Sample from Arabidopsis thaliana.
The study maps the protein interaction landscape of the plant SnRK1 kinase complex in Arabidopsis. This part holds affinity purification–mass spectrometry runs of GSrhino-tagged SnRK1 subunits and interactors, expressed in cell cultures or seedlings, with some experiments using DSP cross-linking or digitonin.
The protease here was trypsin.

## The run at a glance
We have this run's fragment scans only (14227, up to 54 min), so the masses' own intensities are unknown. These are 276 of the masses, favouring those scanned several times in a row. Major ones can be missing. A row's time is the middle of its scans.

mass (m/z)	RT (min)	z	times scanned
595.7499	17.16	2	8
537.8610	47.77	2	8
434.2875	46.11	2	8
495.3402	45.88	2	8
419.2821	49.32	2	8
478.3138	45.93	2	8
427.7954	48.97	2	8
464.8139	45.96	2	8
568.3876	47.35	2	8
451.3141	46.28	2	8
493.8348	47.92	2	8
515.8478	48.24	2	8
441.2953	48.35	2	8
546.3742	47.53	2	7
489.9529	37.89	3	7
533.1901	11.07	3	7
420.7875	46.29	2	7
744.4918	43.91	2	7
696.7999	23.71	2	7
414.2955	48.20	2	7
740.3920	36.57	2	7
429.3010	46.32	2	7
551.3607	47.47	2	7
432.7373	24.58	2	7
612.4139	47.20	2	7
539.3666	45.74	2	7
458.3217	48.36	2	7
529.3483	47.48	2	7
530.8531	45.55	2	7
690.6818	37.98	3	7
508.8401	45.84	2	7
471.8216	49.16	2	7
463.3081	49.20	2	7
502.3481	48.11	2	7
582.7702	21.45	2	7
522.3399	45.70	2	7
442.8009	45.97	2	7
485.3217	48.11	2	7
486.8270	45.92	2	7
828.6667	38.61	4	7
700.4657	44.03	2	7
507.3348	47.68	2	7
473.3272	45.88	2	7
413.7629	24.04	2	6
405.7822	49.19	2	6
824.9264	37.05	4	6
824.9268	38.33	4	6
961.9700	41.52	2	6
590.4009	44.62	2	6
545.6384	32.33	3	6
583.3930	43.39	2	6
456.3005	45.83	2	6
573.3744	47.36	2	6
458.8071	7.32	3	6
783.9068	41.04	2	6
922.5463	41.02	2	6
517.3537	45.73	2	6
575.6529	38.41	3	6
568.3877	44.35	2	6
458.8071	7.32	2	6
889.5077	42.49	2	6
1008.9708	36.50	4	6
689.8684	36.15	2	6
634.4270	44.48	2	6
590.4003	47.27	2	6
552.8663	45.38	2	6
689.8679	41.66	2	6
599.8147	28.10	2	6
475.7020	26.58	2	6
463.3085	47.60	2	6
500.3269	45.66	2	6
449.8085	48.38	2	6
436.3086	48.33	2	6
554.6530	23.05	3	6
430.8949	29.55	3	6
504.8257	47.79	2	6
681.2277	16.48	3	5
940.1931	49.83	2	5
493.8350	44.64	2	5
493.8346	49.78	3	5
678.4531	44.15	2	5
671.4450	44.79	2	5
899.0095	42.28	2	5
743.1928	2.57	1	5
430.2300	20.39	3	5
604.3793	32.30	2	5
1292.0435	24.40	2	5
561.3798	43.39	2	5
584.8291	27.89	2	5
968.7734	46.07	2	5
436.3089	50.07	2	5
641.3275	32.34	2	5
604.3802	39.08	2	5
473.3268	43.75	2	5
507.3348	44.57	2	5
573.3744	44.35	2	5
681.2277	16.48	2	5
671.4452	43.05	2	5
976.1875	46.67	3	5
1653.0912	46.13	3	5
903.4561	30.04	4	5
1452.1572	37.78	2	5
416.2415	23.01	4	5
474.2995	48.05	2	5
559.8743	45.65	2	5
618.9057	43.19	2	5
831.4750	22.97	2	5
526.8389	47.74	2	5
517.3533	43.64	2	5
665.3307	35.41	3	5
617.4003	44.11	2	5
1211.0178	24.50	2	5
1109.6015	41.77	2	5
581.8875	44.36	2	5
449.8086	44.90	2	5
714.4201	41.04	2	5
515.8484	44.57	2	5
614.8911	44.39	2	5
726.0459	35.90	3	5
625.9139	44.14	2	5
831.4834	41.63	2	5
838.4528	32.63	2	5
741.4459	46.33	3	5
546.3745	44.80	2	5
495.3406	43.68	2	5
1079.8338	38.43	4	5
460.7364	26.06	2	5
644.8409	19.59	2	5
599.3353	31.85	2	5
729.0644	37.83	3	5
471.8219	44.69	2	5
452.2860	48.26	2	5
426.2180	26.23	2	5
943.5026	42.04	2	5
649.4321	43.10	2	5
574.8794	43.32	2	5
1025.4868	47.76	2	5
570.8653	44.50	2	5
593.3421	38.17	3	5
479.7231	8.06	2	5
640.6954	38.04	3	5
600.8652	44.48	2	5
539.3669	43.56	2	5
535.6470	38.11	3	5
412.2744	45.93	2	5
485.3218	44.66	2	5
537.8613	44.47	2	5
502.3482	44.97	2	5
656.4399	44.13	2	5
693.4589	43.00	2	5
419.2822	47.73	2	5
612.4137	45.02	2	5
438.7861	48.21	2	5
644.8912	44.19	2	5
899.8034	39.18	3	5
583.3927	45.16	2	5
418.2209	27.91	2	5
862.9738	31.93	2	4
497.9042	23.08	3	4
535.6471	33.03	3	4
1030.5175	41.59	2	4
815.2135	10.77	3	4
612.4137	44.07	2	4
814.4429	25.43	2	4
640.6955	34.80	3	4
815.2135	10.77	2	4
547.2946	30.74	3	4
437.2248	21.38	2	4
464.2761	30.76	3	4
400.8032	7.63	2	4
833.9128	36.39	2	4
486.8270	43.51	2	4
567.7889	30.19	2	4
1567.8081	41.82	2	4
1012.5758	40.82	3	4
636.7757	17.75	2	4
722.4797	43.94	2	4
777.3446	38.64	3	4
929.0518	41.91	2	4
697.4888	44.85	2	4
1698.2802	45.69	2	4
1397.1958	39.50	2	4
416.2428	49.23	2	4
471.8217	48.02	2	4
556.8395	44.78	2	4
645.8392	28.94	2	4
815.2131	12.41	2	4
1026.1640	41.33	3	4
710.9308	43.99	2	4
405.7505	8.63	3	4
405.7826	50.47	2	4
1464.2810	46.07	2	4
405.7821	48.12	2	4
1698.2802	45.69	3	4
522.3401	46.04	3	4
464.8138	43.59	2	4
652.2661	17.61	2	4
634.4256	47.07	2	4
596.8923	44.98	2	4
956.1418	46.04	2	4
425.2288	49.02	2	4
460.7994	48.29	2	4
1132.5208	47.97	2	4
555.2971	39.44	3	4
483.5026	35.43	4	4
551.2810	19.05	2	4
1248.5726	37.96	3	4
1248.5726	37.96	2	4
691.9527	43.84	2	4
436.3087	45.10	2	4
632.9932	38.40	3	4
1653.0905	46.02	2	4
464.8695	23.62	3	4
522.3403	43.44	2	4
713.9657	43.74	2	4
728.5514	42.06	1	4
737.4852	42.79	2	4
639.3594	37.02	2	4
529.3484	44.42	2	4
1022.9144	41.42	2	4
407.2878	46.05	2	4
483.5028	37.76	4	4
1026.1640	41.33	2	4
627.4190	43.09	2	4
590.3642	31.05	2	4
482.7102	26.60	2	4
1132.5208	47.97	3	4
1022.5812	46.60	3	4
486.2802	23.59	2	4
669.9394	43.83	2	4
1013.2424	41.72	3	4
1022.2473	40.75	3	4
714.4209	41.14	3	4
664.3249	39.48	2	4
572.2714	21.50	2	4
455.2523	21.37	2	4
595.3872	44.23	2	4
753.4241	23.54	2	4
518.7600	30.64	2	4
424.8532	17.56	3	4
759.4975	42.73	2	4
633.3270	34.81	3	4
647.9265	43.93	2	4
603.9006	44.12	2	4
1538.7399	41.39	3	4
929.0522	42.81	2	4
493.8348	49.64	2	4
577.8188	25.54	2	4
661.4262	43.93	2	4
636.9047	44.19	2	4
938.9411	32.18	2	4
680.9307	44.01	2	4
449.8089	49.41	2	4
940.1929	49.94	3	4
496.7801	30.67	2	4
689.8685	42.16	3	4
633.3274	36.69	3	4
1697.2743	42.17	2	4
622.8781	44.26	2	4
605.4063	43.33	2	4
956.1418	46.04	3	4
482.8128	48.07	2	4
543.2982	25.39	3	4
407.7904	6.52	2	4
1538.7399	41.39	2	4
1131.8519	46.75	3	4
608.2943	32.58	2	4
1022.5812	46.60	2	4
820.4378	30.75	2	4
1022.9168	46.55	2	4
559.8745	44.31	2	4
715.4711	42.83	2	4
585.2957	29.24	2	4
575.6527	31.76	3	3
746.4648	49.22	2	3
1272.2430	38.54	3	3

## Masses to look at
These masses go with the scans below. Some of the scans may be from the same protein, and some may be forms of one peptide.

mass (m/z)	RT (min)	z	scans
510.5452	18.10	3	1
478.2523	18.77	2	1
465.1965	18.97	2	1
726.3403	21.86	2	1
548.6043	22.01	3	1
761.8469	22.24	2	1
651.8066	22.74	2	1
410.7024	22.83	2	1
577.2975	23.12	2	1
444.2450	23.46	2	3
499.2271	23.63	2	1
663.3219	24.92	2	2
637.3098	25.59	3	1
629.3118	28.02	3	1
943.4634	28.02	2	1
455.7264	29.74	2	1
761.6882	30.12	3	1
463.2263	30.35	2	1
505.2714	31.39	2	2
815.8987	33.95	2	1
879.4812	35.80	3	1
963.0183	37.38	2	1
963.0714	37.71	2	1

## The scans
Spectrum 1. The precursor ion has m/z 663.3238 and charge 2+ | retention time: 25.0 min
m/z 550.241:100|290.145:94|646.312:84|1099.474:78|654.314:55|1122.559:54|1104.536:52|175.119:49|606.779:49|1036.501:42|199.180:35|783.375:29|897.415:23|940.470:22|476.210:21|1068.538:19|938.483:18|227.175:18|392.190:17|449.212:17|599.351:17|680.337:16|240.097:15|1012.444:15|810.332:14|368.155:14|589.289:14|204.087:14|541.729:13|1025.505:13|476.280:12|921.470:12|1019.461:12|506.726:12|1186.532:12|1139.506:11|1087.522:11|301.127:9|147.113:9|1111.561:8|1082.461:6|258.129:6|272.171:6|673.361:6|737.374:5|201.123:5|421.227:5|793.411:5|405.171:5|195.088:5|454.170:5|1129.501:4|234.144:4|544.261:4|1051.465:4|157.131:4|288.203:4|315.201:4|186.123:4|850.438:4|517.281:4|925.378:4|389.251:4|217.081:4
Peaks accounted for:
| m/z | ion |
|---|---|
| 550.24 | y10²⁺ |
| 290.15 | y2 |
| 646.31 | y6 |
| 1099.47 | y10 |
| 654.31 | precursor-H2O²⁺ |
| 175.12 | y1 |
| 606.78 | y11²⁺ |
| 1036.50 | b10 |
| 199.18 | a2 |
| 783.38 | y7 |
| 897.42 | y8 |
| 476.21 | y4 |
| 227.18 | b2 |
| 392.19 | y7²⁺ |
| 449.21 | y8²⁺ |
| 680.34 | b6 |
| 1012.44 | y9 |
| 589.29 | y5 |
| 541.73 | y10-NH3²⁺ |
| 921.47 | b9 |
| 506.73 | y9²⁺ |
| 1082.46 | y10-NH3 |
| 201.12 | internal LS |
| 405.17 | y3 |
| 195.09 | internal HG |
| 454.17 | internal SDNH |
| 850.44 | b8 |
Peptide: LLSDNHGLADDR
Match confidence: very strong
Alternatives: none found
Source protein: Protein FLX-like 3 (FLXL3, Q9C717)

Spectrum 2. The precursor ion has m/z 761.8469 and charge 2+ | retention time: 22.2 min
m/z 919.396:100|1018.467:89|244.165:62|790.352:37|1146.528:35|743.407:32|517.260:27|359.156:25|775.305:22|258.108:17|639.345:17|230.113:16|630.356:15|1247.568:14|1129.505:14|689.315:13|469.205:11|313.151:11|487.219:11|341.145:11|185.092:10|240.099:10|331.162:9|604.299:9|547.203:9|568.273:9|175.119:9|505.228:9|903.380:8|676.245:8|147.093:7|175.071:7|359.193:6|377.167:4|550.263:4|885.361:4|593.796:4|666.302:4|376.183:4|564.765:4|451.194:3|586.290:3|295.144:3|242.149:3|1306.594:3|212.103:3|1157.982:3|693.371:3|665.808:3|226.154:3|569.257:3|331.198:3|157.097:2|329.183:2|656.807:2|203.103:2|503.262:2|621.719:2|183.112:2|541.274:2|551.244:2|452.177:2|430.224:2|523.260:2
Peaks accounted for:
| m/z | ion |
|---|---|
| 919.40 | y8 |
| 1018.47 | y9 |
| 244.17 | y2 |
| 790.35 | y7 |
| 1146.53 | y10 |
| 359.16 | b4-H2O |
| 258.11 | b3-H2O |
| 230.11 | internal TQ |
| 1247.57 | y11 |
| 1129.51 | y10-NH3 |
| 689.32 | y6 |
| 313.15 | internal TTQ-H2O |
| 487.22 | b5-H2O |
| 185.09 | internal TT-H2O |
| 331.16 | internal TTQ |
| 604.30 | b6 |
| 505.23 | b5 |
| 175.07 | b2 |
| 359.19 | y3 |
| 377.17 | b4 |
| 666.30 | y12-NH3²⁺ |
| 564.77 | y10-H2O²⁺ |
| 451.19 | y8-H2O²⁺ |
| 586.29 | b6-H2O |
| 212.10 | internal TQ-H2O |
| 665.81 | y12-H2O²⁺ |
| 226.15 | y2-H2O |
| 329.18 | internal TQV |
| 203.10 | internal TT |
Peptide: SSTTQVETSNEDPK
Match confidence: very strong
Alternatives: none found
Source protein: hypothetical protein (AT9943_LOCUS15100, A0A7G2EYH0)

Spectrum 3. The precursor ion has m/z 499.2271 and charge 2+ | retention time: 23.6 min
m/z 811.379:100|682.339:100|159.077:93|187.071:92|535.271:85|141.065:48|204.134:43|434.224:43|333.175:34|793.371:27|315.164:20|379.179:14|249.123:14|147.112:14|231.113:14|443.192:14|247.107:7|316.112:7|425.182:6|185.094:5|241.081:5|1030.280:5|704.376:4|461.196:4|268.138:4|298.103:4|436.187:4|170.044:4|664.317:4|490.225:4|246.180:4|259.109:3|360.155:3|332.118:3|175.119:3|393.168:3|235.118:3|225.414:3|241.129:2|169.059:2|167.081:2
Peaks accounted for:
| m/z | ion |
|---|---|
| 811.38 | y7 |
| 682.34 | y6 |
| 159.08 | a2 |
| 187.07 | b2 |
| 535.27 | y5 |
| 204.13 | y2 |
| 434.22 | y4 |
| 333.18 | y3 |
| 793.37 | y7-H2O |
| 315.16 | y3-H2O |
| 249.12 | internal FT |
| 147.11 | y1 |
| 231.11 | internal FT-H2O |
| 316.11 | b3 |
| 268.14 | y5²⁺ |
| 298.10 | b3-H2O |
| 490.23 | precursor-H2O²⁺ |
| 169.06 | b2-H2O |
Peptide: GEEFTTEGK
Match confidence: very strong
Alternatives: none found
Source protein: T23E23.10 (Q9LRA0)

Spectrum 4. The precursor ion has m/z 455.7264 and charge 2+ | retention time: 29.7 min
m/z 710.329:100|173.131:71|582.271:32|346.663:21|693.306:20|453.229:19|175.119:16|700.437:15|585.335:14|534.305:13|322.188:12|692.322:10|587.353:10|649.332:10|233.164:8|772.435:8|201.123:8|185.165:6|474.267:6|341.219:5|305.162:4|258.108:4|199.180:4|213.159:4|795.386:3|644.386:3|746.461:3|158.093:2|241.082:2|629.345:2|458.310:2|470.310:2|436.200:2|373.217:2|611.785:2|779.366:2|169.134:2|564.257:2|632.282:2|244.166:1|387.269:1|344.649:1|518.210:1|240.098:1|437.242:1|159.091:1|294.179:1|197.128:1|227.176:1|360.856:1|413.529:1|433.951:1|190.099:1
Peaks accounted for:
| m/z | ion |
|---|---|
| 710.33 | y5 |
| 173.13 | a2 |
| 582.27 | y4 |
| 346.66 | y5-H2O²⁺ |
| 693.31 | y5-NH3 |
| 453.23 | y3 |
| 175.12 | y1 |
| 322.19 | y2 |
| 692.32 | y5-H2O |
| 201.12 | b2 |
| 305.16 | y2-NH3 |
| 258.11 | internal QE |
| 158.09 | y1-NH3 |
| 436.20 | y3-NH3 |
| 564.26 | y4-H2O |
| 240.10 | internal QE-H2O |
Peptide: SIQEMFR
Match confidence: very strong
Alternatives: none found
Source protein: Tubulin beta-4 chain (TUBB4, P24636) (or a close relative)

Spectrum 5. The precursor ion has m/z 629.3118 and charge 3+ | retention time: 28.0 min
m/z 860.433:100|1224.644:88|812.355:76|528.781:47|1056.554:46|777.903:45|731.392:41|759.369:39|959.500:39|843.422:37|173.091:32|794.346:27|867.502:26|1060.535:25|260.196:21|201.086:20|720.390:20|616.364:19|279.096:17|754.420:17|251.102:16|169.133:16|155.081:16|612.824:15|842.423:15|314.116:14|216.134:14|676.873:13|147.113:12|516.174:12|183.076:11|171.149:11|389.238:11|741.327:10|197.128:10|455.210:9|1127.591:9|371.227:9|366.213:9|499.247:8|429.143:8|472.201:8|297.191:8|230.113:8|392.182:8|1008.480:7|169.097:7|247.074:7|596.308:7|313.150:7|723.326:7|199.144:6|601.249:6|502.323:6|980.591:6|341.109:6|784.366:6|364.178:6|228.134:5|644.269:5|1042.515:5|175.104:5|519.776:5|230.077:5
Peaks accounted for:
| m/z | ion |
|---|---|
| 860.43 | y7 |
| 1224.64 | y11 |
| 812.36 | b8-H2O |
| 528.78 | y9²⁺ |
| 1056.55 | y9 |
| 777.90 | y14²⁺ |
| 731.39 | y6 |
| 959.50 | y8 |
| 843.42 | y15²⁺ |
| 173.09 | a2 |
| 260.20 | y2 |
| 201.09 | b2 |
| 720.39 | y13²⁺ |
| 616.36 | y5 |
| 169.13 | internal PV-CO |
| 612.82 | y11²⁺ |
| 842.42 | y7-H2O |
| 314.12 | b3-H2O |
| 216.13 | internal SK |
| 676.87 | y12²⁺ |
| 147.11 | y1 |
| 516.17 | b5-H2O |
| 183.08 | b2-H2O |
| 389.24 | y3 |
| 741.33 | b7-H2O |
| 197.13 | internal PV |
| 455.21 | b9-H2O²⁺ |
| 1127.59 | y10 |
| 371.23 | y3-H2O |
| 429.14 | b4-H2O |
| 472.20 | internal EDNL |
| 297.19 | internal KPA |
| 1008.48 | b10-H2O |
| 169.10 | internal PA |
| 247.07 | internal MD |
| 502.32 | y4 |
| 228.13 | internal NL |
| 644.27 | b6-H2O |
| 519.78 | y9-H2O²⁺ |
| 230.08 | internal DN |
Peptide: EAMDSKPAPVEDNLELK
Match confidence: very strong
Alternatives: none found
Source protein: Splicing factor Cactin (CTN, F4I2J8)
Likely also present: DYILTQVHAAK [z=2] - b2 279.10, b3 392.18, y7 754.42, y8 867.50, y9 980.59

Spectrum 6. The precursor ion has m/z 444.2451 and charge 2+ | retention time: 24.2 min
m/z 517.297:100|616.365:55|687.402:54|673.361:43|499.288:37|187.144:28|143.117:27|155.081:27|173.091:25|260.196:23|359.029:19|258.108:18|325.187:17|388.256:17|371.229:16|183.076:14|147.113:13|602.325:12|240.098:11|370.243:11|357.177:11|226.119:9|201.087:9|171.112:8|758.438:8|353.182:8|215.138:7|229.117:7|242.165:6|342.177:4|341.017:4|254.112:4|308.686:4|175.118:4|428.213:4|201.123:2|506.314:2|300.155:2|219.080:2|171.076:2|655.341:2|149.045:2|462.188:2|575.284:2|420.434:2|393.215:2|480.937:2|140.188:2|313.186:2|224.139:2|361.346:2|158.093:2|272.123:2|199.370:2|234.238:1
Peaks accounted for:
| m/z | ion |
|---|---|
| 517.30 | y4 |
| 616.37 | y5 |
| 687.40 | y6 |
| 499.29 | y4-H2O |
| 143.12 | internal AV-CO |
| 173.09 | a2 |
| 260.20 | y2 |
| 258.11 | internal EQ |
| 388.26 | y3 |
| 371.23 | y3-NH3 |
| 183.08 | b2-H2O |
| 147.11 | y1 |
| 240.10 | internal EQ-H2O |
| 370.24 | y3-H2O |
| 357.18 | internal VEQ |
| 201.09 | b2 |
| 171.11 | internal AV |
| 758.44 | y7 |
| 353.18 | b4-H2O |
| 229.12 | internal VE |
| 254.11 | b3-H2O |
| 308.69 | y5²⁺ |
| 428.21 | internal AVEQ |
| 201.12 | internal VE-CO |
| 300.16 | internal AVE |
| 272.12 | b3 |
Peptide: EAAVEQLK
Match confidence: very strong
Alternatives: none found
Source protein: Peptidyl-prolyl cis-trans isomerase Pin1 (PIN1, Q9SL42)

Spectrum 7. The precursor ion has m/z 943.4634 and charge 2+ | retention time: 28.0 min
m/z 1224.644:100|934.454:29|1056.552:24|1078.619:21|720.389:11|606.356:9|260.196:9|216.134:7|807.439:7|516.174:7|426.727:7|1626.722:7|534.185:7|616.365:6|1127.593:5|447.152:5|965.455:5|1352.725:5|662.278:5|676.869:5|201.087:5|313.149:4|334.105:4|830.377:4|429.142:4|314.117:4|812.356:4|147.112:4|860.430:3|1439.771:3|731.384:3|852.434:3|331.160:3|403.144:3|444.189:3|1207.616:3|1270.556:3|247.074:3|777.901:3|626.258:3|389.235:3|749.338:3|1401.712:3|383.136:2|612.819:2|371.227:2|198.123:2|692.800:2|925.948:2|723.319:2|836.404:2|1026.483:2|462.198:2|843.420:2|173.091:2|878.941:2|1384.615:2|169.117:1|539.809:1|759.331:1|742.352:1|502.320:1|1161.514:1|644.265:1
The same neutral mass as scan 5, at another charge and at about the same time. Recurring here: scan 5's y9, y10, y11, y11²⁺, y12²⁺, y13²⁺, y14²⁺ and y15²⁺.
Peaks accounted for:
| m/z | ion |
|---|---|
| 1224.64 | y11 |
| 934.45 | precursor-H2O²⁺ |
| 1056.55 | y9 |
| 720.39 | y13²⁺ |
| 260.20 | y2 |
| 216.13 | internal SK |
| 516.17 | b5-H2O |
| 1626.72 | b15 |
| 534.19 | b5 |
| 616.37 | y5 |
| 1127.59 | y10 |
| 447.15 | b4 |
| 1352.73 | y12 |
| 662.28 | b6 |
| 676.87 | y12²⁺ |
| 201.09 | b2 |
| 313.15 | internal DSK-H2O |
| 334.11 | internal MDS |
| 830.38 | b8 |
| 429.14 | b4-H2O |
| 314.12 | b3-H2O |
| 812.36 | b8-H2O |
| 147.11 | y1 |
| 860.43 | y7 |
| 1439.77 | y13 |
| 731.38 | y6 |
| 331.16 | internal DSK |
| 1207.62 | y11-NH3 |
| 1270.56 | b12 |
| 247.07 | internal MD |
| 777.90 | y14²⁺ |
| 389.24 | y3 |
| 749.34 | b14²⁺ |
| 612.82 | y11²⁺ |
| 371.23 | y3-H2O |
| 198.12 | internal SK-H2O |
| 692.80 | b13²⁺ |
| 1026.48 | b10 |
| 462.20 | internal MDSK |
| 843.42 | y15²⁺ |
| 173.09 | a2 |
| 878.94 | y16²⁺ |
| 1384.62 | b13 |
| 759.33 | b7 |
| 502.32 | y4 |
| 644.27 | b6-H2O |
Peptide: EAMDSKPAPVEDNLELK
Match confidence: very strong
Alternatives: none found
Source protein: Splicing factor Cactin (CTN, F4I2J8)

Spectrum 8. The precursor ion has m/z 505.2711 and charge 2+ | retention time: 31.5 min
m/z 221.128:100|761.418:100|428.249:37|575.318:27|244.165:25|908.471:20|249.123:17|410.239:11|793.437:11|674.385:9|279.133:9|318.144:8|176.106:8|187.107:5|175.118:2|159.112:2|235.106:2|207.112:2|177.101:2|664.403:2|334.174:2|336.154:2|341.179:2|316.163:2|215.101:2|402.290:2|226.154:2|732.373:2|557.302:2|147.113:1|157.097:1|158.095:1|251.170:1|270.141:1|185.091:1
Peaks accounted for:
| m/z | ion |
|---|---|
| 221.13 | a2 |
| 761.42 | y7 |
| 428.25 | y4 |
| 575.32 | y5 |
| 244.17 | y2 |
| 249.12 | b2 |
| 410.24 | y4-H2O |
| 674.39 | y6 |
| 318.14 | b3-H2O |
| 187.11 | internal SV |
| 159.11 | internal SV-CO |
| 235.11 | internal FS |
| 207.11 | internal FS-CO |
| 334.17 | internal FSV |
| 336.15 | b3 |
| 316.16 | internal FSV-H2O |
| 226.15 | y2-H2O |
| 557.30 | y5-H2O |
| 147.11 | y1 |
| 157.10 | internal PS-CO |
| 185.09 | internal PS |
Peptide: TFSVFPSPK
Match confidence: very strong
Alternatives: none found
Source protein: Tubulin beta-4 chain (TUBB4, P24636) (or a close relative)

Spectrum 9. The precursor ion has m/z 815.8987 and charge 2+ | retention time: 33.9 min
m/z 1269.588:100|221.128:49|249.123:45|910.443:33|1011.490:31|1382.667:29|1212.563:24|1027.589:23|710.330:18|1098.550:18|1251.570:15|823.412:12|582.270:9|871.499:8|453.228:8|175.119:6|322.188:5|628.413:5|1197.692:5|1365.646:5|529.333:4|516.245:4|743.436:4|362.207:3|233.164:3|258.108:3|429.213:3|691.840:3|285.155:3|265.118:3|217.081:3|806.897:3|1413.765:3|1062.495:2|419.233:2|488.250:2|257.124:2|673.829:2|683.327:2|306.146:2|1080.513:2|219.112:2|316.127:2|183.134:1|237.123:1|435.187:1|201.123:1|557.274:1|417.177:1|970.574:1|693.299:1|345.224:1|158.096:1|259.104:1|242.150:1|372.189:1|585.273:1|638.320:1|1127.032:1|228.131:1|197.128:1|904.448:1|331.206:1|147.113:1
Compared with scan 4, this peptide measures about 720.34 Da heavier. Recurring here: that scan's y1, y2, y3, y4 and y5.
Peaks accounted for:
| m/z | ion |
|---|---|
| 1269.59 | y11 |
| 221.13 | a2 |
| 249.12 | b2 |
| 910.44 | y7 |
| 1011.49 | y8 |
| 1382.67 | y12 |
| 1212.56 | y10 |
| 710.33 | y5 |
| 1251.57 | y11-H2O |
| 823.41 | y6 |
| 582.27 | y4 |
| 453.23 | y3 |
| 175.12 | y1 |
| 322.19 | y2 |
| 1365.65 | y12-NH3 |
| 516.25 | b5-NH3 |
| 362.21 | b3 |
| 258.11 | internal QE |
| 691.84 | y12²⁺ |
| 285.16 | internal IGN |
| 806.90 | precursor-H2O²⁺ |
| 419.23 | b4 |
| 683.33 | y12-NH3²⁺ |
| 1080.51 | y9-H2O |
| 201.12 | internal SI |
| 693.30 | y5-NH3 |
| 259.10 | internal GNS |
| 242.15 | internal IQ |
| 372.19 | internal IGNS |
| 904.45 | b9-NH3 |
Peptide: TFIGNSTSIQEMFR
Match confidence: very strong
Alternatives: none found
Source protein: Tubulin beta-4 chain (TUBB4, P24636) (or a close relative)

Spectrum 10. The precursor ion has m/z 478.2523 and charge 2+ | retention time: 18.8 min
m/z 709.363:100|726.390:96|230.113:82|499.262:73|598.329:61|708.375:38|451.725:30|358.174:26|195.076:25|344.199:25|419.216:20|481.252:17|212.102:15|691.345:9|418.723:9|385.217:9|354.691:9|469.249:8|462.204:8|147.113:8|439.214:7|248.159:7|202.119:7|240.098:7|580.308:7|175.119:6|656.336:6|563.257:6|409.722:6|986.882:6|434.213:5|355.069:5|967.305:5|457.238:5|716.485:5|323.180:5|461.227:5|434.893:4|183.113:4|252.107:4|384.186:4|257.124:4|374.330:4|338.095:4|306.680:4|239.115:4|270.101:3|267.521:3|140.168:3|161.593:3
Peaks accounted for:
| m/z | ion |
|---|---|
| 709.36 | y7-NH3 |
| 726.39 | y7 |
| 230.11 | b2 |
| 499.26 | y5 |
| 598.33 | y6 |
| 708.38 | y7-H2O |
| 358.17 | b3 |
| 419.22 | y8-NH3²⁺ |
| 481.25 | y5-H2O |
| 212.10 | b2-H2O |
| 418.72 | y8-H2O²⁺ |
| 385.22 | y3 |
| 354.69 | y7-H2O²⁺ |
| 469.25 | precursor-H2O²⁺ |
| 147.11 | y1 |
| 248.16 | y2 |
| 202.12 | a2 |
| 457.24 | b4 |
| 252.11 | internal GGH |
| 257.12 | internal QQ |
| 239.12 | internal HT |
Peptide: TQQVGGHTK
Match confidence: very strong
Alternatives: none found
Source protein: GBF-interacting protein 1 N-terminal domain-containing protein (Q9LVK1)

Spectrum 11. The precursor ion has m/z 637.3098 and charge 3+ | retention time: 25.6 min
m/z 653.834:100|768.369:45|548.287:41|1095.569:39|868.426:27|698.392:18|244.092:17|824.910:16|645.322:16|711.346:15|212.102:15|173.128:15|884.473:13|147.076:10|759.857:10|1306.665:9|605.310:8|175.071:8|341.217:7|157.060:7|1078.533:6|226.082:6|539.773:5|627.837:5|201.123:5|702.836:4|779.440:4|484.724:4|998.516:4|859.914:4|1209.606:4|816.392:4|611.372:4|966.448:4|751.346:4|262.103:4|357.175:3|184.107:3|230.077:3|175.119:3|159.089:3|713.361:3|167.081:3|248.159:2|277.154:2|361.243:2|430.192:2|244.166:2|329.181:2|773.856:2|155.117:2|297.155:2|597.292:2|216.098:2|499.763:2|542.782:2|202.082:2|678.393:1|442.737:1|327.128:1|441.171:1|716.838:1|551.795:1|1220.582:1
Peaks accounted for:
| m/z | ion |
|---|---|
| 653.83 | y11²⁺ |
| 768.37 | y13²⁺ |
| 548.29 | y9²⁺ |
| 1095.57 | y9 |
| 868.43 | y15²⁺ |
| 698.39 | y6 |
| 244.09 | b3-H2O |
| 824.91 | y14²⁺ |
| 645.32 | y11-NH3²⁺ |
| 711.35 | y12²⁺ |
| 212.10 | internal PN |
| 173.13 | internal SL-CO |
| 884.47 | y7 |
| 147.08 | a2 |
| 759.86 | y13-NH3²⁺ |
| 1306.67 | y11 |
| 605.31 | y10²⁺ |
| 175.07 | b2 |
| 341.22 | y3 |
| 157.06 | b2-H2O |
| 1078.53 | y9-NH3 |
| 539.77 | y9-NH3²⁺ |
| 201.12 | internal SL |
| 702.84 | y12-NH3²⁺ |
| 998.52 | y8 |
| 859.91 | y15-NH3²⁺ |
| 1209.61 | y10 |
| 816.39 | y14-NH3²⁺ |
| 262.10 | b3 |
| 357.18 | b4-H2O |
| 184.11 | internal PN-CO |
| 230.08 | internal ND |
| 159.09 | immonium W |
| 430.19 | internal SLND |
| 244.17 | y2 |
| 499.76 | y8²⁺ |
| 202.08 | internal SN |
| 442.74 | y7²⁺ |
| 327.13 | internal NDP |
| 441.17 | internal NDPN |
Peptide: SSSLNDPNPNWSNRPPK
Match confidence: very strong
Alternatives: none found
Source protein: Multiple organellar RNA editing factor 8, chloroplastic/mitochondrial (MORF8, Q9LKA5)

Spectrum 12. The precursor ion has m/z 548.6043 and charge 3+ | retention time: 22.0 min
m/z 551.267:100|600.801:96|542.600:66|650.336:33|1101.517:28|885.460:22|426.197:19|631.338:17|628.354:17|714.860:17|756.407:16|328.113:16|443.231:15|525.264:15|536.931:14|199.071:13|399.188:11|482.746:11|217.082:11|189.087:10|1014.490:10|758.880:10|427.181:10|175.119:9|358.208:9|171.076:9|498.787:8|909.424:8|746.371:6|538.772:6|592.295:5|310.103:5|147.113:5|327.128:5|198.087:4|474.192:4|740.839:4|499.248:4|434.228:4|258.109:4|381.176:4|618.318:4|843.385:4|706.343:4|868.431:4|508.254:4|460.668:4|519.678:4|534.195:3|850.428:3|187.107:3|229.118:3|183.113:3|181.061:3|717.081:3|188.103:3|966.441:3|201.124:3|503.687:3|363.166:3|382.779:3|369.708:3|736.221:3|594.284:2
Peaks accounted for:
| m/z | ion |
|---|---|
| 551.27 | y9²⁺ |
| 600.80 | y10²⁺ |
| 542.60 | precursor-H2O³⁺ |
| 650.34 | y11²⁺ |
| 1101.52 | y9 |
| 885.46 | y7 |
| 426.20 | b4-H2O |
| 628.35 | y5 |
| 714.86 | y12²⁺ |
| 756.41 | y6 |
| 328.11 | b3-NH3 |
| 443.23 | y7²⁺ |
| 525.26 | b5-H2O |
| 199.07 | b2-NH3 |
| 217.08 | internal SE |
| 189.09 | internal SE-CO |
| 1014.49 | y8 |
| 427.18 | b4-NH3 |
| 358.21 | y3 |
| 592.30 | y10-NH3²⁺ |
| 147.11 | y1 |
| 327.13 | b3-H2O |
| 198.09 | b2-H2O |
| 740.84 | b13-NH3²⁺ |
| 434.23 | y7-H2O²⁺ |
| 258.11 | internal EQ |
| 706.34 | y12-NH3²⁺ |
| 868.43 | y7-NH3 |
| 187.11 | internal VS |
| 229.12 | internal EV |
| 188.10 | a2 |
| 201.12 | internal EV-CO |
Peptide: QSEVVSEEQNRPNK
Match confidence: very strong
Alternatives: none found
Source protein: At5g59460 (At5g59460, Q9LTI4)

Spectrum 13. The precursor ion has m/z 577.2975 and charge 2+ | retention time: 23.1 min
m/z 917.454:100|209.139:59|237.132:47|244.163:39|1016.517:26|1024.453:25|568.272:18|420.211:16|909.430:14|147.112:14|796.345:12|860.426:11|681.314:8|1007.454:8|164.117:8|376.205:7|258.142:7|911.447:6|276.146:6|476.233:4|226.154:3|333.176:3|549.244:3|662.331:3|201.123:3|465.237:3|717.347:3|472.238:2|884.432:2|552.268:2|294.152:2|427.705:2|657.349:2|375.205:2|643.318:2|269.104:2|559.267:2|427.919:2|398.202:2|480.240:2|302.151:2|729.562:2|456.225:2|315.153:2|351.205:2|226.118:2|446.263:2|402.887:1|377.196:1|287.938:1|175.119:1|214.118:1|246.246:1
Peaks accounted for:
| m/z | ion |
|---|---|
| 917.45 | y9 |
| 209.14 | a2 |
| 237.13 | b2 |
| 1016.52 | y10 |
| 420.21 | y4 |
| 147.11 | y1 |
| 860.43 | y8 |
| 1007.45 | b10 |
| 258.14 | y2-H2O |
| 276.15 | b3-H2O |
| 333.18 | y3 |
| 549.24 | y5 |
| 662.33 | y6 |
| 294.15 | b3 |
Peptide: HVGPTLESGEK
Match confidence: very strong
Alternatives: none found
Source protein: T23E23.10 (Q9LRA0)

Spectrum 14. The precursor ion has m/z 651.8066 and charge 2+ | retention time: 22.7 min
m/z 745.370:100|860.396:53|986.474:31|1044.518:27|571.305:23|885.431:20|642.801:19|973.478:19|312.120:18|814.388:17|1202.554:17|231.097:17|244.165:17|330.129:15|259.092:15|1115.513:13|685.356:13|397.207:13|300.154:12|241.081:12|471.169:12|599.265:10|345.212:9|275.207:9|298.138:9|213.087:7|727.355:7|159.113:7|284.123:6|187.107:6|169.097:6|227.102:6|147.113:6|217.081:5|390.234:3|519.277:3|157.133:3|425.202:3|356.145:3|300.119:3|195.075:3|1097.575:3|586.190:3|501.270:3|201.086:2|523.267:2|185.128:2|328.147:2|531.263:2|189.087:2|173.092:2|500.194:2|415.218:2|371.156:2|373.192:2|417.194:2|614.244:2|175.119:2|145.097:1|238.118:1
Peaks accounted for:
| m/z | ion |
|---|---|
| 745.37 | y6 |
| 860.40 | y7 |
| 1044.52 | y9 |
| 642.80 | precursor-H2O²⁺ |
| 973.48 | y8 |
| 312.12 | b3-H2O |
| 231.10 | a2 |
| 330.13 | b3 |
| 259.09 | b2 |
| 397.21 | internal AIDP |
| 300.15 | internal AID |
| 241.08 | b2-H2O |
| 471.17 | internal DPEE |
| 599.27 | internal PEEDK |
| 275.21 | y2 |
| 213.09 | internal DP |
| 727.36 | y6-H2O |
| 227.10 | internal PE |
| 147.11 | y1 |
| 390.23 | y3 |
| 519.28 | y4 |
| 157.13 | internal AI-CO |
| 425.20 | b4-H2O |
| 356.15 | internal PEE |
| 501.27 | y4-H2O |
| 201.09 | internal EA |
| 185.13 | internal AI |
| 173.09 | internal EA-CO |
| 373.19 | y6²⁺ |
Peptide: EEAIDPEEDKK
Match confidence: very strong
Alternatives: none found
Source protein: Splicing factor Cactin (CTN, F4I2J8)

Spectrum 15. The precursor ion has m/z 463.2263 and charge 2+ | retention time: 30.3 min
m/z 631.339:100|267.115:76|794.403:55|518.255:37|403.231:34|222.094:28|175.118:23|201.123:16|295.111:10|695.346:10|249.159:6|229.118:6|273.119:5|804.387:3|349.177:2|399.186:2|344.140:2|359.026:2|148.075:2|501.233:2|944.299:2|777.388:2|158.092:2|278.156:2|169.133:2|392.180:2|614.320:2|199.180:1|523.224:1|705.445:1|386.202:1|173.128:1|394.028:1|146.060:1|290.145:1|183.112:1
Peaks accounted for:
| m/z | ion |
|---|---|
| 631.34 | y5 |
| 267.12 | a2 |
| 794.40 | y6 |
| 518.26 | y4 |
| 403.23 | y3 |
| 175.12 | y1 |
| 201.12 | internal LD-CO |
| 295.11 | b2 |
| 229.12 | internal LD |
| 273.12 | y2-NH3 |
| 501.23 | y4-NH3 |
| 158.09 | y1-NH3 |
| 392.18 | internal YLD |
| 523.22 | b4 |
| 386.20 | y3-NH3 |
| 290.15 | y2 |
Peptide: MYLDLDR
Match confidence: very strong
Alternatives: none found
Source protein: Splicing factor Cactin (CTN, F4I2J8)

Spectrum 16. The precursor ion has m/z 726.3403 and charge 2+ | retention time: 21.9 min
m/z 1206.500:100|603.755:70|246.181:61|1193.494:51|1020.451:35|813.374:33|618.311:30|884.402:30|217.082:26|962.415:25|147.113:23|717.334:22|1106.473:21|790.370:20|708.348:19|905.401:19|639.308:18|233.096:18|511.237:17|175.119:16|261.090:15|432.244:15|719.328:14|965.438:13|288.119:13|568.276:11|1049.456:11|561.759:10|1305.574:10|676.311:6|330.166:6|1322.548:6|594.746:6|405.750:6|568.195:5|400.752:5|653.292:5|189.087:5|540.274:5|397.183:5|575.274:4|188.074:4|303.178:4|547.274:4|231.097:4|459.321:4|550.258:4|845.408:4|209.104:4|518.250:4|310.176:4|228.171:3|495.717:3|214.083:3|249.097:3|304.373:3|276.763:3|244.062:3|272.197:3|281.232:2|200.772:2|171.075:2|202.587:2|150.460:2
Peaks accounted for:
| m/z | ion |
|---|---|
| 1206.50 | b11 |
| 603.76 | b11²⁺ |
| 246.18 | y2 |
| 1020.45 | b9 |
| 813.37 | y7 |
| 618.31 | y11²⁺ |
| 884.40 | y8 |
| 217.08 | b2 |
| 147.11 | y1 |
| 717.33 | precursor-H2O²⁺ |
| 905.40 | b8 |
| 639.31 | b6 |
| 511.24 | y9²⁺ |
| 432.24 | y4 |
| 568.28 | b5 |
| 561.76 | y10²⁺ |
| 1305.57 | b12 |
| 676.31 | y6 |
| 330.17 | b3 |
| 594.75 | b11-H2O²⁺ |
| 653.29 | b12²⁺ |
| 189.09 | a2 |
| 540.27 | a5 |
| 547.27 | y5 |
| 550.26 | b5-H2O |
| 209.10 | internal HA |
| 228.17 | y2-H2O |
Peptide: SELTHAHEDADVK
Match confidence: very strong
Alternatives: none found
Source protein: Predicted proline-rich protein (At4g28300, Q9M0H8)

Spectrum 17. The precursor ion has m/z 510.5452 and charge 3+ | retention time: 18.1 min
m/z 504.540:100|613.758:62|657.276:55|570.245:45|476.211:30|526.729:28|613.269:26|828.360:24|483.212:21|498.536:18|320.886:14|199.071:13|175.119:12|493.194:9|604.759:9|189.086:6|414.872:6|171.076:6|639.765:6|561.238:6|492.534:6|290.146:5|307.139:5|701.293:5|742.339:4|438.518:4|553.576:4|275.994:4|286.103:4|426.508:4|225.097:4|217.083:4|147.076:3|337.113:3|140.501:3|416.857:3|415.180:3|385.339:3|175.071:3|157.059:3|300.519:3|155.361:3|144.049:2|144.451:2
Peaks accounted for:
| m/z | ion |
|---|---|
| 504.54 | precursor-H2O³⁺ |
| 613.76 | y11²⁺ |
| 657.28 | y12²⁺ |
| 570.25 | y10²⁺ |
| 476.21 | y4 |
| 526.73 | y9²⁺ |
| 613.27 | y5 |
| 828.36 | y7 |
| 483.21 | y8²⁺ |
| 199.07 | b2-H2O |
| 175.12 | y1 |
| 604.76 | y11-H2O²⁺ |
| 189.09 | a2 |
| 561.24 | y10-H2O²⁺ |
| 290.15 | y2 |
| 307.14 | y5²⁺ |
| 438.52 | y12³⁺ |
| 286.10 | b3-H2O |
| 225.10 | internal SH |
| 217.08 | b2 |
| 147.08 | internal SS-CO |
| 175.07 | internal SS |
| 157.06 | internal SS-H2O |
Peptide: ESSSSSHSQHGEDR
Match confidence: very strong
Alternatives: none found
Source protein: Predicted proline-rich protein (At4g28300, Q9M0H8)

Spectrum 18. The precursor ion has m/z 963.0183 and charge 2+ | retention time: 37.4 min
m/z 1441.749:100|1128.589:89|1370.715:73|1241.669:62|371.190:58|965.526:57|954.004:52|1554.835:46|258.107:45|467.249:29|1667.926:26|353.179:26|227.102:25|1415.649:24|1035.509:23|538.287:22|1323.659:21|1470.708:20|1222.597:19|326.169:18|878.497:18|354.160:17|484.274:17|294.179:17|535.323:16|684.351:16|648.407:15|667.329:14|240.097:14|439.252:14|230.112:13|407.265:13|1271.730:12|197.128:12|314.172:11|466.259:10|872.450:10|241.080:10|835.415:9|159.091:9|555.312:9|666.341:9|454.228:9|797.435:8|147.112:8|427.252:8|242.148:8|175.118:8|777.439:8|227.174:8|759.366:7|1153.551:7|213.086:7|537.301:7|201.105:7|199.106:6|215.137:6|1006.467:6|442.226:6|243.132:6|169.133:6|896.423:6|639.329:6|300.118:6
Peaks accounted for:
| m/z | ion |
|---|---|
| 1441.75 | y12 |
| 1128.59 | y9 |
| 1370.72 | y11 |
| 1241.67 | y10 |
| 371.19 | b3 |
| 965.53 | y8 |
| 954.00 | precursor-H2O²⁺ |
| 1554.84 | y13 |
| 258.11 | b2 |
| 467.25 | b4-NH3 |
| 1667.93 | y14 |
| 353.18 | b3-H2O |
| 538.29 | b5-NH3 |
| 878.50 | y7 |
| 354.16 | b3-NH3 |
| 484.27 | b4 |
| 294.18 | y2 |
| 535.32 | y4 |
| 684.35 | b6 |
| 648.41 | y5 |
| 667.33 | b6-NH3 |
| 240.10 | b2-H2O |
| 230.11 | a2 |
| 407.27 | y3 |
| 314.17 | internal LAE |
| 466.26 | b4-H2O |
| 241.08 | b2-NH3 |
| 555.31 | b5 |
| 666.34 | b6-H2O |
| 797.44 | b7 |
| 147.11 | y1 |
| 427.25 | internal ELLA |
| 242.15 | internal LQ |
| 777.44 | y6 |
| 227.17 | internal LL |
| 537.30 | b5-H2O |
| 215.14 | internal EL-CO |
| 243.13 | internal EL |
Peptide: QELLAELYSTELQLFK
Match confidence: very strong
Alternatives: none found
Source protein: Pumilio homolog 24 (APUM24, Q9LRZ3)

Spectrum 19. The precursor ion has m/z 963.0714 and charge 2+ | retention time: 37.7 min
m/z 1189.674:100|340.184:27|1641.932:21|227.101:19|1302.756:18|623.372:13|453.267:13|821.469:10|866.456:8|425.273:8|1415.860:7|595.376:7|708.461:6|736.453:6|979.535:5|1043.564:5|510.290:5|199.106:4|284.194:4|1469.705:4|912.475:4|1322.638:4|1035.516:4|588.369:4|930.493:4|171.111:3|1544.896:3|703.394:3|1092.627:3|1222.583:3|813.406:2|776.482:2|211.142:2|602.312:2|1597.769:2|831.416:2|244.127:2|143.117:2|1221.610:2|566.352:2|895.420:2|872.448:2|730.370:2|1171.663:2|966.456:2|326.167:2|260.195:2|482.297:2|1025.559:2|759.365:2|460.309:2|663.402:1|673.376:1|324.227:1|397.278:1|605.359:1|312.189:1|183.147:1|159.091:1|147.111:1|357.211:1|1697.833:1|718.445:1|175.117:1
Peaks accounted for:
| m/z | ion |
|---|---|
| 1189.67 | y10 |
| 340.18 | internal LPE |
| 1641.93 | y14 |
| 227.10 | internal PE |
| 1302.76 | y11 |
| 623.37 | b6 |
| 453.27 | internal LLPE |
| 821.47 | y14²⁺ |
| 866.46 | y7 |
| 595.38 | a6 |
| 708.46 | a7 |
| 736.45 | b7 |
| 979.54 | y8 |
| 510.29 | b5 |
| 199.11 | internal PE-CO |
| 284.19 | b3 |
| 588.37 | y5 |
| 171.11 | b2 |
| 1544.90 | y13 |
| 703.39 | y6 |
| 1092.63 | y9 |
| 211.14 | internal LP |
| 602.31 | internal PLLYD |
| 143.12 | a2 |
| 730.37 | internal PLLYDQ |
| 1171.66 | y10-H2O |
| 260.20 | y2 |
| 482.30 | a5 |
| 460.31 | y4 |
| 663.40 | internal PELLPL |
| 324.23 | internal LLP |
| 605.36 | b6-H2O |
| 183.15 | internal LP-CO |
| 147.11 | y1 |
| 718.45 | b7-H2O |
Peptide: GLLPELLPLLYDQTVIK
Match confidence: very strong
Alternatives: none found
Source protein: Cullin-associated NEDD8-dissociated protein 1 (CAND1, Q8L5Y6)

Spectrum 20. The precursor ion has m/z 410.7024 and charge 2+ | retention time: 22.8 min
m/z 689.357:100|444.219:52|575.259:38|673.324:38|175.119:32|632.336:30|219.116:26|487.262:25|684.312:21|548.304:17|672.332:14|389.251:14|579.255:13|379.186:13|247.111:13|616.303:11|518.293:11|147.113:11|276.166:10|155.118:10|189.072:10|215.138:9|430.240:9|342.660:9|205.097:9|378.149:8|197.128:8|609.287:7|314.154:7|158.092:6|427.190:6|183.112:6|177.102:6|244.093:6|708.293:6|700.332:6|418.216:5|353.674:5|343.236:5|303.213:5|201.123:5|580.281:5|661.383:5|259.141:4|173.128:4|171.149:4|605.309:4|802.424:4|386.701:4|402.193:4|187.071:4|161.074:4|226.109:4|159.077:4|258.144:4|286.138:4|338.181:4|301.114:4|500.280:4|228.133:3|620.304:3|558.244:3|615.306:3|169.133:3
Peaks accounted for:
| m/z | ion |
|---|---|
| 689.36 | y6 |
| 175.12 | y1 |
| 632.34 | y5 |
| 672.33 | y6-NH3 |
| 389.25 | y3 |
| 518.29 | y4 |
| 276.17 | y2 |
| 158.09 | y1-NH3 |
| 259.14 | y2-NH3 |
| 402.19 | precursor-NH3²⁺ |
| 161.07 | a2 |
| 301.11 | internal GNE |
| 500.28 | y4-H2O |
| 615.31 | y5-NH3 |
Peptide: MGNEITR
Match confidence: very strong
Alternatives: none found
Source protein: Cullin-associated NEDD8-dissociated protein 1 (CAND1, Q8L5Y6)

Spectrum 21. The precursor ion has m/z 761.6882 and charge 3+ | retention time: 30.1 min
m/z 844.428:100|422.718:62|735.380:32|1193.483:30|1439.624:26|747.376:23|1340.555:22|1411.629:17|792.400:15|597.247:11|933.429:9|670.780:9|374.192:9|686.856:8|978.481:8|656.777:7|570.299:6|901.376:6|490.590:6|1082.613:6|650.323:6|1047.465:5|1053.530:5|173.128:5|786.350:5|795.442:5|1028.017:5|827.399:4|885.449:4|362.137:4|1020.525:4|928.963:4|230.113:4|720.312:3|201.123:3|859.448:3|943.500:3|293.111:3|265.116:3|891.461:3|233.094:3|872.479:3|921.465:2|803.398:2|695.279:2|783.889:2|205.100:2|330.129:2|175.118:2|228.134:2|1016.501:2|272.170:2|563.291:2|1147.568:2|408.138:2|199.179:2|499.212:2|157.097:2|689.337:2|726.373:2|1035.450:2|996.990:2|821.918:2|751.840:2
Peaks accounted for:
| m/z | ion |
|---|---|
| 844.43 | y7 |
| 422.72 | y7²⁺ |
| 1193.48 | b11 |
| 1439.62 | b13 |
| 747.38 | y6 |
| 1340.56 | b12 |
| 1411.63 | a13 |
| 597.25 | b11²⁺ |
| 670.78 | b12²⁺ |
| 374.19 | y6²⁺ |
| 650.32 | y5 |
| 827.40 | y7-NH3 |
| 230.11 | internal SAA |
| 720.31 | b13²⁺ |
| 943.50 | y8 |
| 293.11 | b2 |
| 265.12 | a2 |
| 695.28 | b5 |
| 175.12 | y1 |
| 272.17 | y2 |
| 563.29 | y4 |
| 408.14 | b3 |
| 499.21 | internal PGSAAD |
Peptide: YEDMRPGSAADFVPPSYQPR
Match confidence: very strong
Alternatives: none found
Source protein: T23E23.10 (Q9LRA0)

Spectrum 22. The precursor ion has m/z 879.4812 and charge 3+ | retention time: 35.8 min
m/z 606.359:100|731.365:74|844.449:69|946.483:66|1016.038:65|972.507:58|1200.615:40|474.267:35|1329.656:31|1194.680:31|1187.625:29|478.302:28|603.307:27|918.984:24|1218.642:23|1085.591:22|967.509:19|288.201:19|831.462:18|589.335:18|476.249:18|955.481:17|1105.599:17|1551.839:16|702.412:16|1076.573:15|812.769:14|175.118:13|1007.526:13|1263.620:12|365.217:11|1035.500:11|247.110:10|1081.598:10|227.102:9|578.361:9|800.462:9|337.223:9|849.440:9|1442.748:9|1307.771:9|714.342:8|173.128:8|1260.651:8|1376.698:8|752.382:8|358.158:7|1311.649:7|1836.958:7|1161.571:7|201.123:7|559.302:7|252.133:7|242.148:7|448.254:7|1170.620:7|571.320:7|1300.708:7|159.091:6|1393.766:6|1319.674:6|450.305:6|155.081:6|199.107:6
Peaks accounted for:
| m/z | ion |
|---|---|
| 606.36 | b6 |
| 731.37 | y6 |
| 844.45 | y7 |
| 1016.04 | y18²⁺ |
| 972.51 | y8 |
| 1200.62 | y10 |
| 474.27 | y4 |
| 1329.66 | y11 |
| 1194.68 | b12 |
| 478.30 | b5 |
| 603.31 | y5 |
| 918.98 | y16²⁺ |
| 1085.59 | y9 |
| 967.51 | y17²⁺ |
| 288.20 | y2 |
| 589.34 | b6-NH3 |
| 476.25 | internal PPPPS |
| 955.48 | y8-NH3 |
| 1551.84 | b15 |
| 175.12 | y1 |
| 1007.53 | y18-NH3²⁺ |
| 365.22 | b4 |
| 1081.60 | b11 |
| 578.36 | a6 |
| 800.46 | b8 |
| 337.22 | a4 |
| 1442.75 | y12 |
| 1307.77 | b13 |
| 714.34 | y6-NH3 |
| 173.13 | internal SL-CO |
| 358.16 | internal LED |
| 1311.65 | y11-H2O |
| 1836.96 | y16 |
| 201.12 | internal SL |
| 252.13 | b3 |
| 242.15 | internal LQ |
| 450.31 | a5 |
| 155.08 | b2 |
Peptide: GPPLLQPPPPSLLEDLQIQEGEIR
Match confidence: very strong
Alternatives: none found
Source protein: Protein FLX-like 3 (FLXL3, Q9C717)

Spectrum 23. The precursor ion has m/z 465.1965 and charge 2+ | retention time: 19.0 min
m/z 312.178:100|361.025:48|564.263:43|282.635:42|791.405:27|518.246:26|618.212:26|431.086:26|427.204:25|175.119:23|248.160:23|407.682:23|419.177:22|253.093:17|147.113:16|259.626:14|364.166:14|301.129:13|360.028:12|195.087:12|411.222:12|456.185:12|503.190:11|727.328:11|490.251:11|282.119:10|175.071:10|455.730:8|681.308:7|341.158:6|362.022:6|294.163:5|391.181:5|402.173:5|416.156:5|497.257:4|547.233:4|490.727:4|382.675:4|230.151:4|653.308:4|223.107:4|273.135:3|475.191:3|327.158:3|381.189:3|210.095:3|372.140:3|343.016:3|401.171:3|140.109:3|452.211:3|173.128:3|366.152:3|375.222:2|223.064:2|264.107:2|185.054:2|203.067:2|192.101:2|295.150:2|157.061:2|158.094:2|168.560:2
Peaks accounted for:
| m/z | ion |
|---|---|
| 312.18 | y2 |
| 564.26 | y4 |
| 282.64 | y4²⁺ |
| 618.21 | b5 |
| 427.20 | y3 |
| 175.12 | y1 |
| 407.68 | y6²⁺ |
| 253.09 | internal HD |
| 364.17 | y5²⁺ |
| 301.13 | internal YH |
| 456.19 | precursor-H2O²⁺ |
| 503.19 | b4 |
| 727.33 | y5 |
| 175.07 | a2 |
| 416.16 | internal YHD |
| 547.23 | y4-NH3 |
| 273.14 | internal YH-CO |
| 475.19 | a4 |
| 185.05 | b2-H2O |
| 203.07 | b2 |
| 295.15 | y2-NH3 |
| 158.09 | y1-NH3 |
Peptide: DSYHDHR
Match confidence: very strong
Alternatives: none found
Source protein: Protein FLX-like 3 (FLXL3, Q9C717)

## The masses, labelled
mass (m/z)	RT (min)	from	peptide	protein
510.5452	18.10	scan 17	ESSSSSHSQHGEDR	Predicted proline-rich protein (Q9M0H8)
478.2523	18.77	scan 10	TQQVGGHTK	GBF-interacting protein 1 N-terminal domain-containing protein (Q9LVK1)
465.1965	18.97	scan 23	DSYHDHR	FLXL3
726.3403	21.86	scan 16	SELTHAHEDADVK	Predicted proline-rich protein (Q9M0H8)
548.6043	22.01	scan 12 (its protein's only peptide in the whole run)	QSEVVSEEQNRPNK	At5g59460 (Q9LTI4) (rests on one peptide)
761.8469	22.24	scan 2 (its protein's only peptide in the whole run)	SSTTQVETSNEDPK	hypothetical protein (A0A7G2EYH0) (rests on one peptide)
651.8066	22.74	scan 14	EEAIDPEEDKK	CTN
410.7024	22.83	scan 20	MGNEITR	CAND1
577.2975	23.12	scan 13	HVGPTLESGEK	T23E23.10 (Q9LRA0)
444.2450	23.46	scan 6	EAAVEQLK	PIN1
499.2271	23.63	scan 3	GEEFTTEGK	T23E23.10 (Q9LRA0)
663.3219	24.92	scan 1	LLSDNHGLADDR	FLXL3
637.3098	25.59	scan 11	SSSLNDPNPNWSNRPPK	MORF8
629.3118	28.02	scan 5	EAMDSKPAPVEDNLELK	CTN
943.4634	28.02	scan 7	EAMDSKPAPVEDNLELK	CTN
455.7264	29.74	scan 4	SIQEMFR	TUBB4 (or a close relative)
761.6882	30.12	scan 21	YEDMRPGSAADFVPPSYQPR	T23E23.10 (Q9LRA0)
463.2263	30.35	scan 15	MYLDLDR	CTN
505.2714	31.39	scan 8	TFSVFPSPK	TUBB4 (or a close relative)
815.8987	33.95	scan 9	TFIGNSTSIQEMFR	TUBB4 (or a close relative)
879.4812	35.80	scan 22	GPPLLQPPPPSLLEDLQIQEGEIR	FLXL3
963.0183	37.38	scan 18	QELLAELYSTELQLFK	APUM24
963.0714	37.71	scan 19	GLLPELLPLLYDQTVIK	CAND1

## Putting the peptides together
- Scans 1, 22 and 23: 3 peptides of Protein FLX-like 3 (FLXL3, Q9C717). These scans cover residues 13-19, 30-53 and 62-73 of its 283 residues.
- Scans 3, 13 and 21: 3 peptides of T23E23.10 (Q9LRA0). These scans cover residues 543-562, 613-623 and 633-641 of its 762 residues.
- Scans 4, 8 and 9: 3 peptides of Tubulin beta-4 chain (TUBB4, P24636). These scans cover residues 166-174 and 366-379 of its 444 residues. Each could also come from a close relative.
- Scans 5, 7, 14 and 15: 3 peptides of Splicing factor Cactin (CTN, F4I2J8). These scans cover residues 317-323, 517-527 and 546-562 of its 716 residues.
- Scans 16 and 17: 2 peptides of Predicted proline-rich protein (At4g28300, Q9M0H8). These scans cover residues 126-138 and 190-203 of its 508 residues.
- Scans 19 and 20: 2 peptides of Cullin-associated NEDD8-dissociated protein 1 (CAND1, Q8L5Y6). These scans cover residues 612-618 and 1043-1059 of its 1219 residues.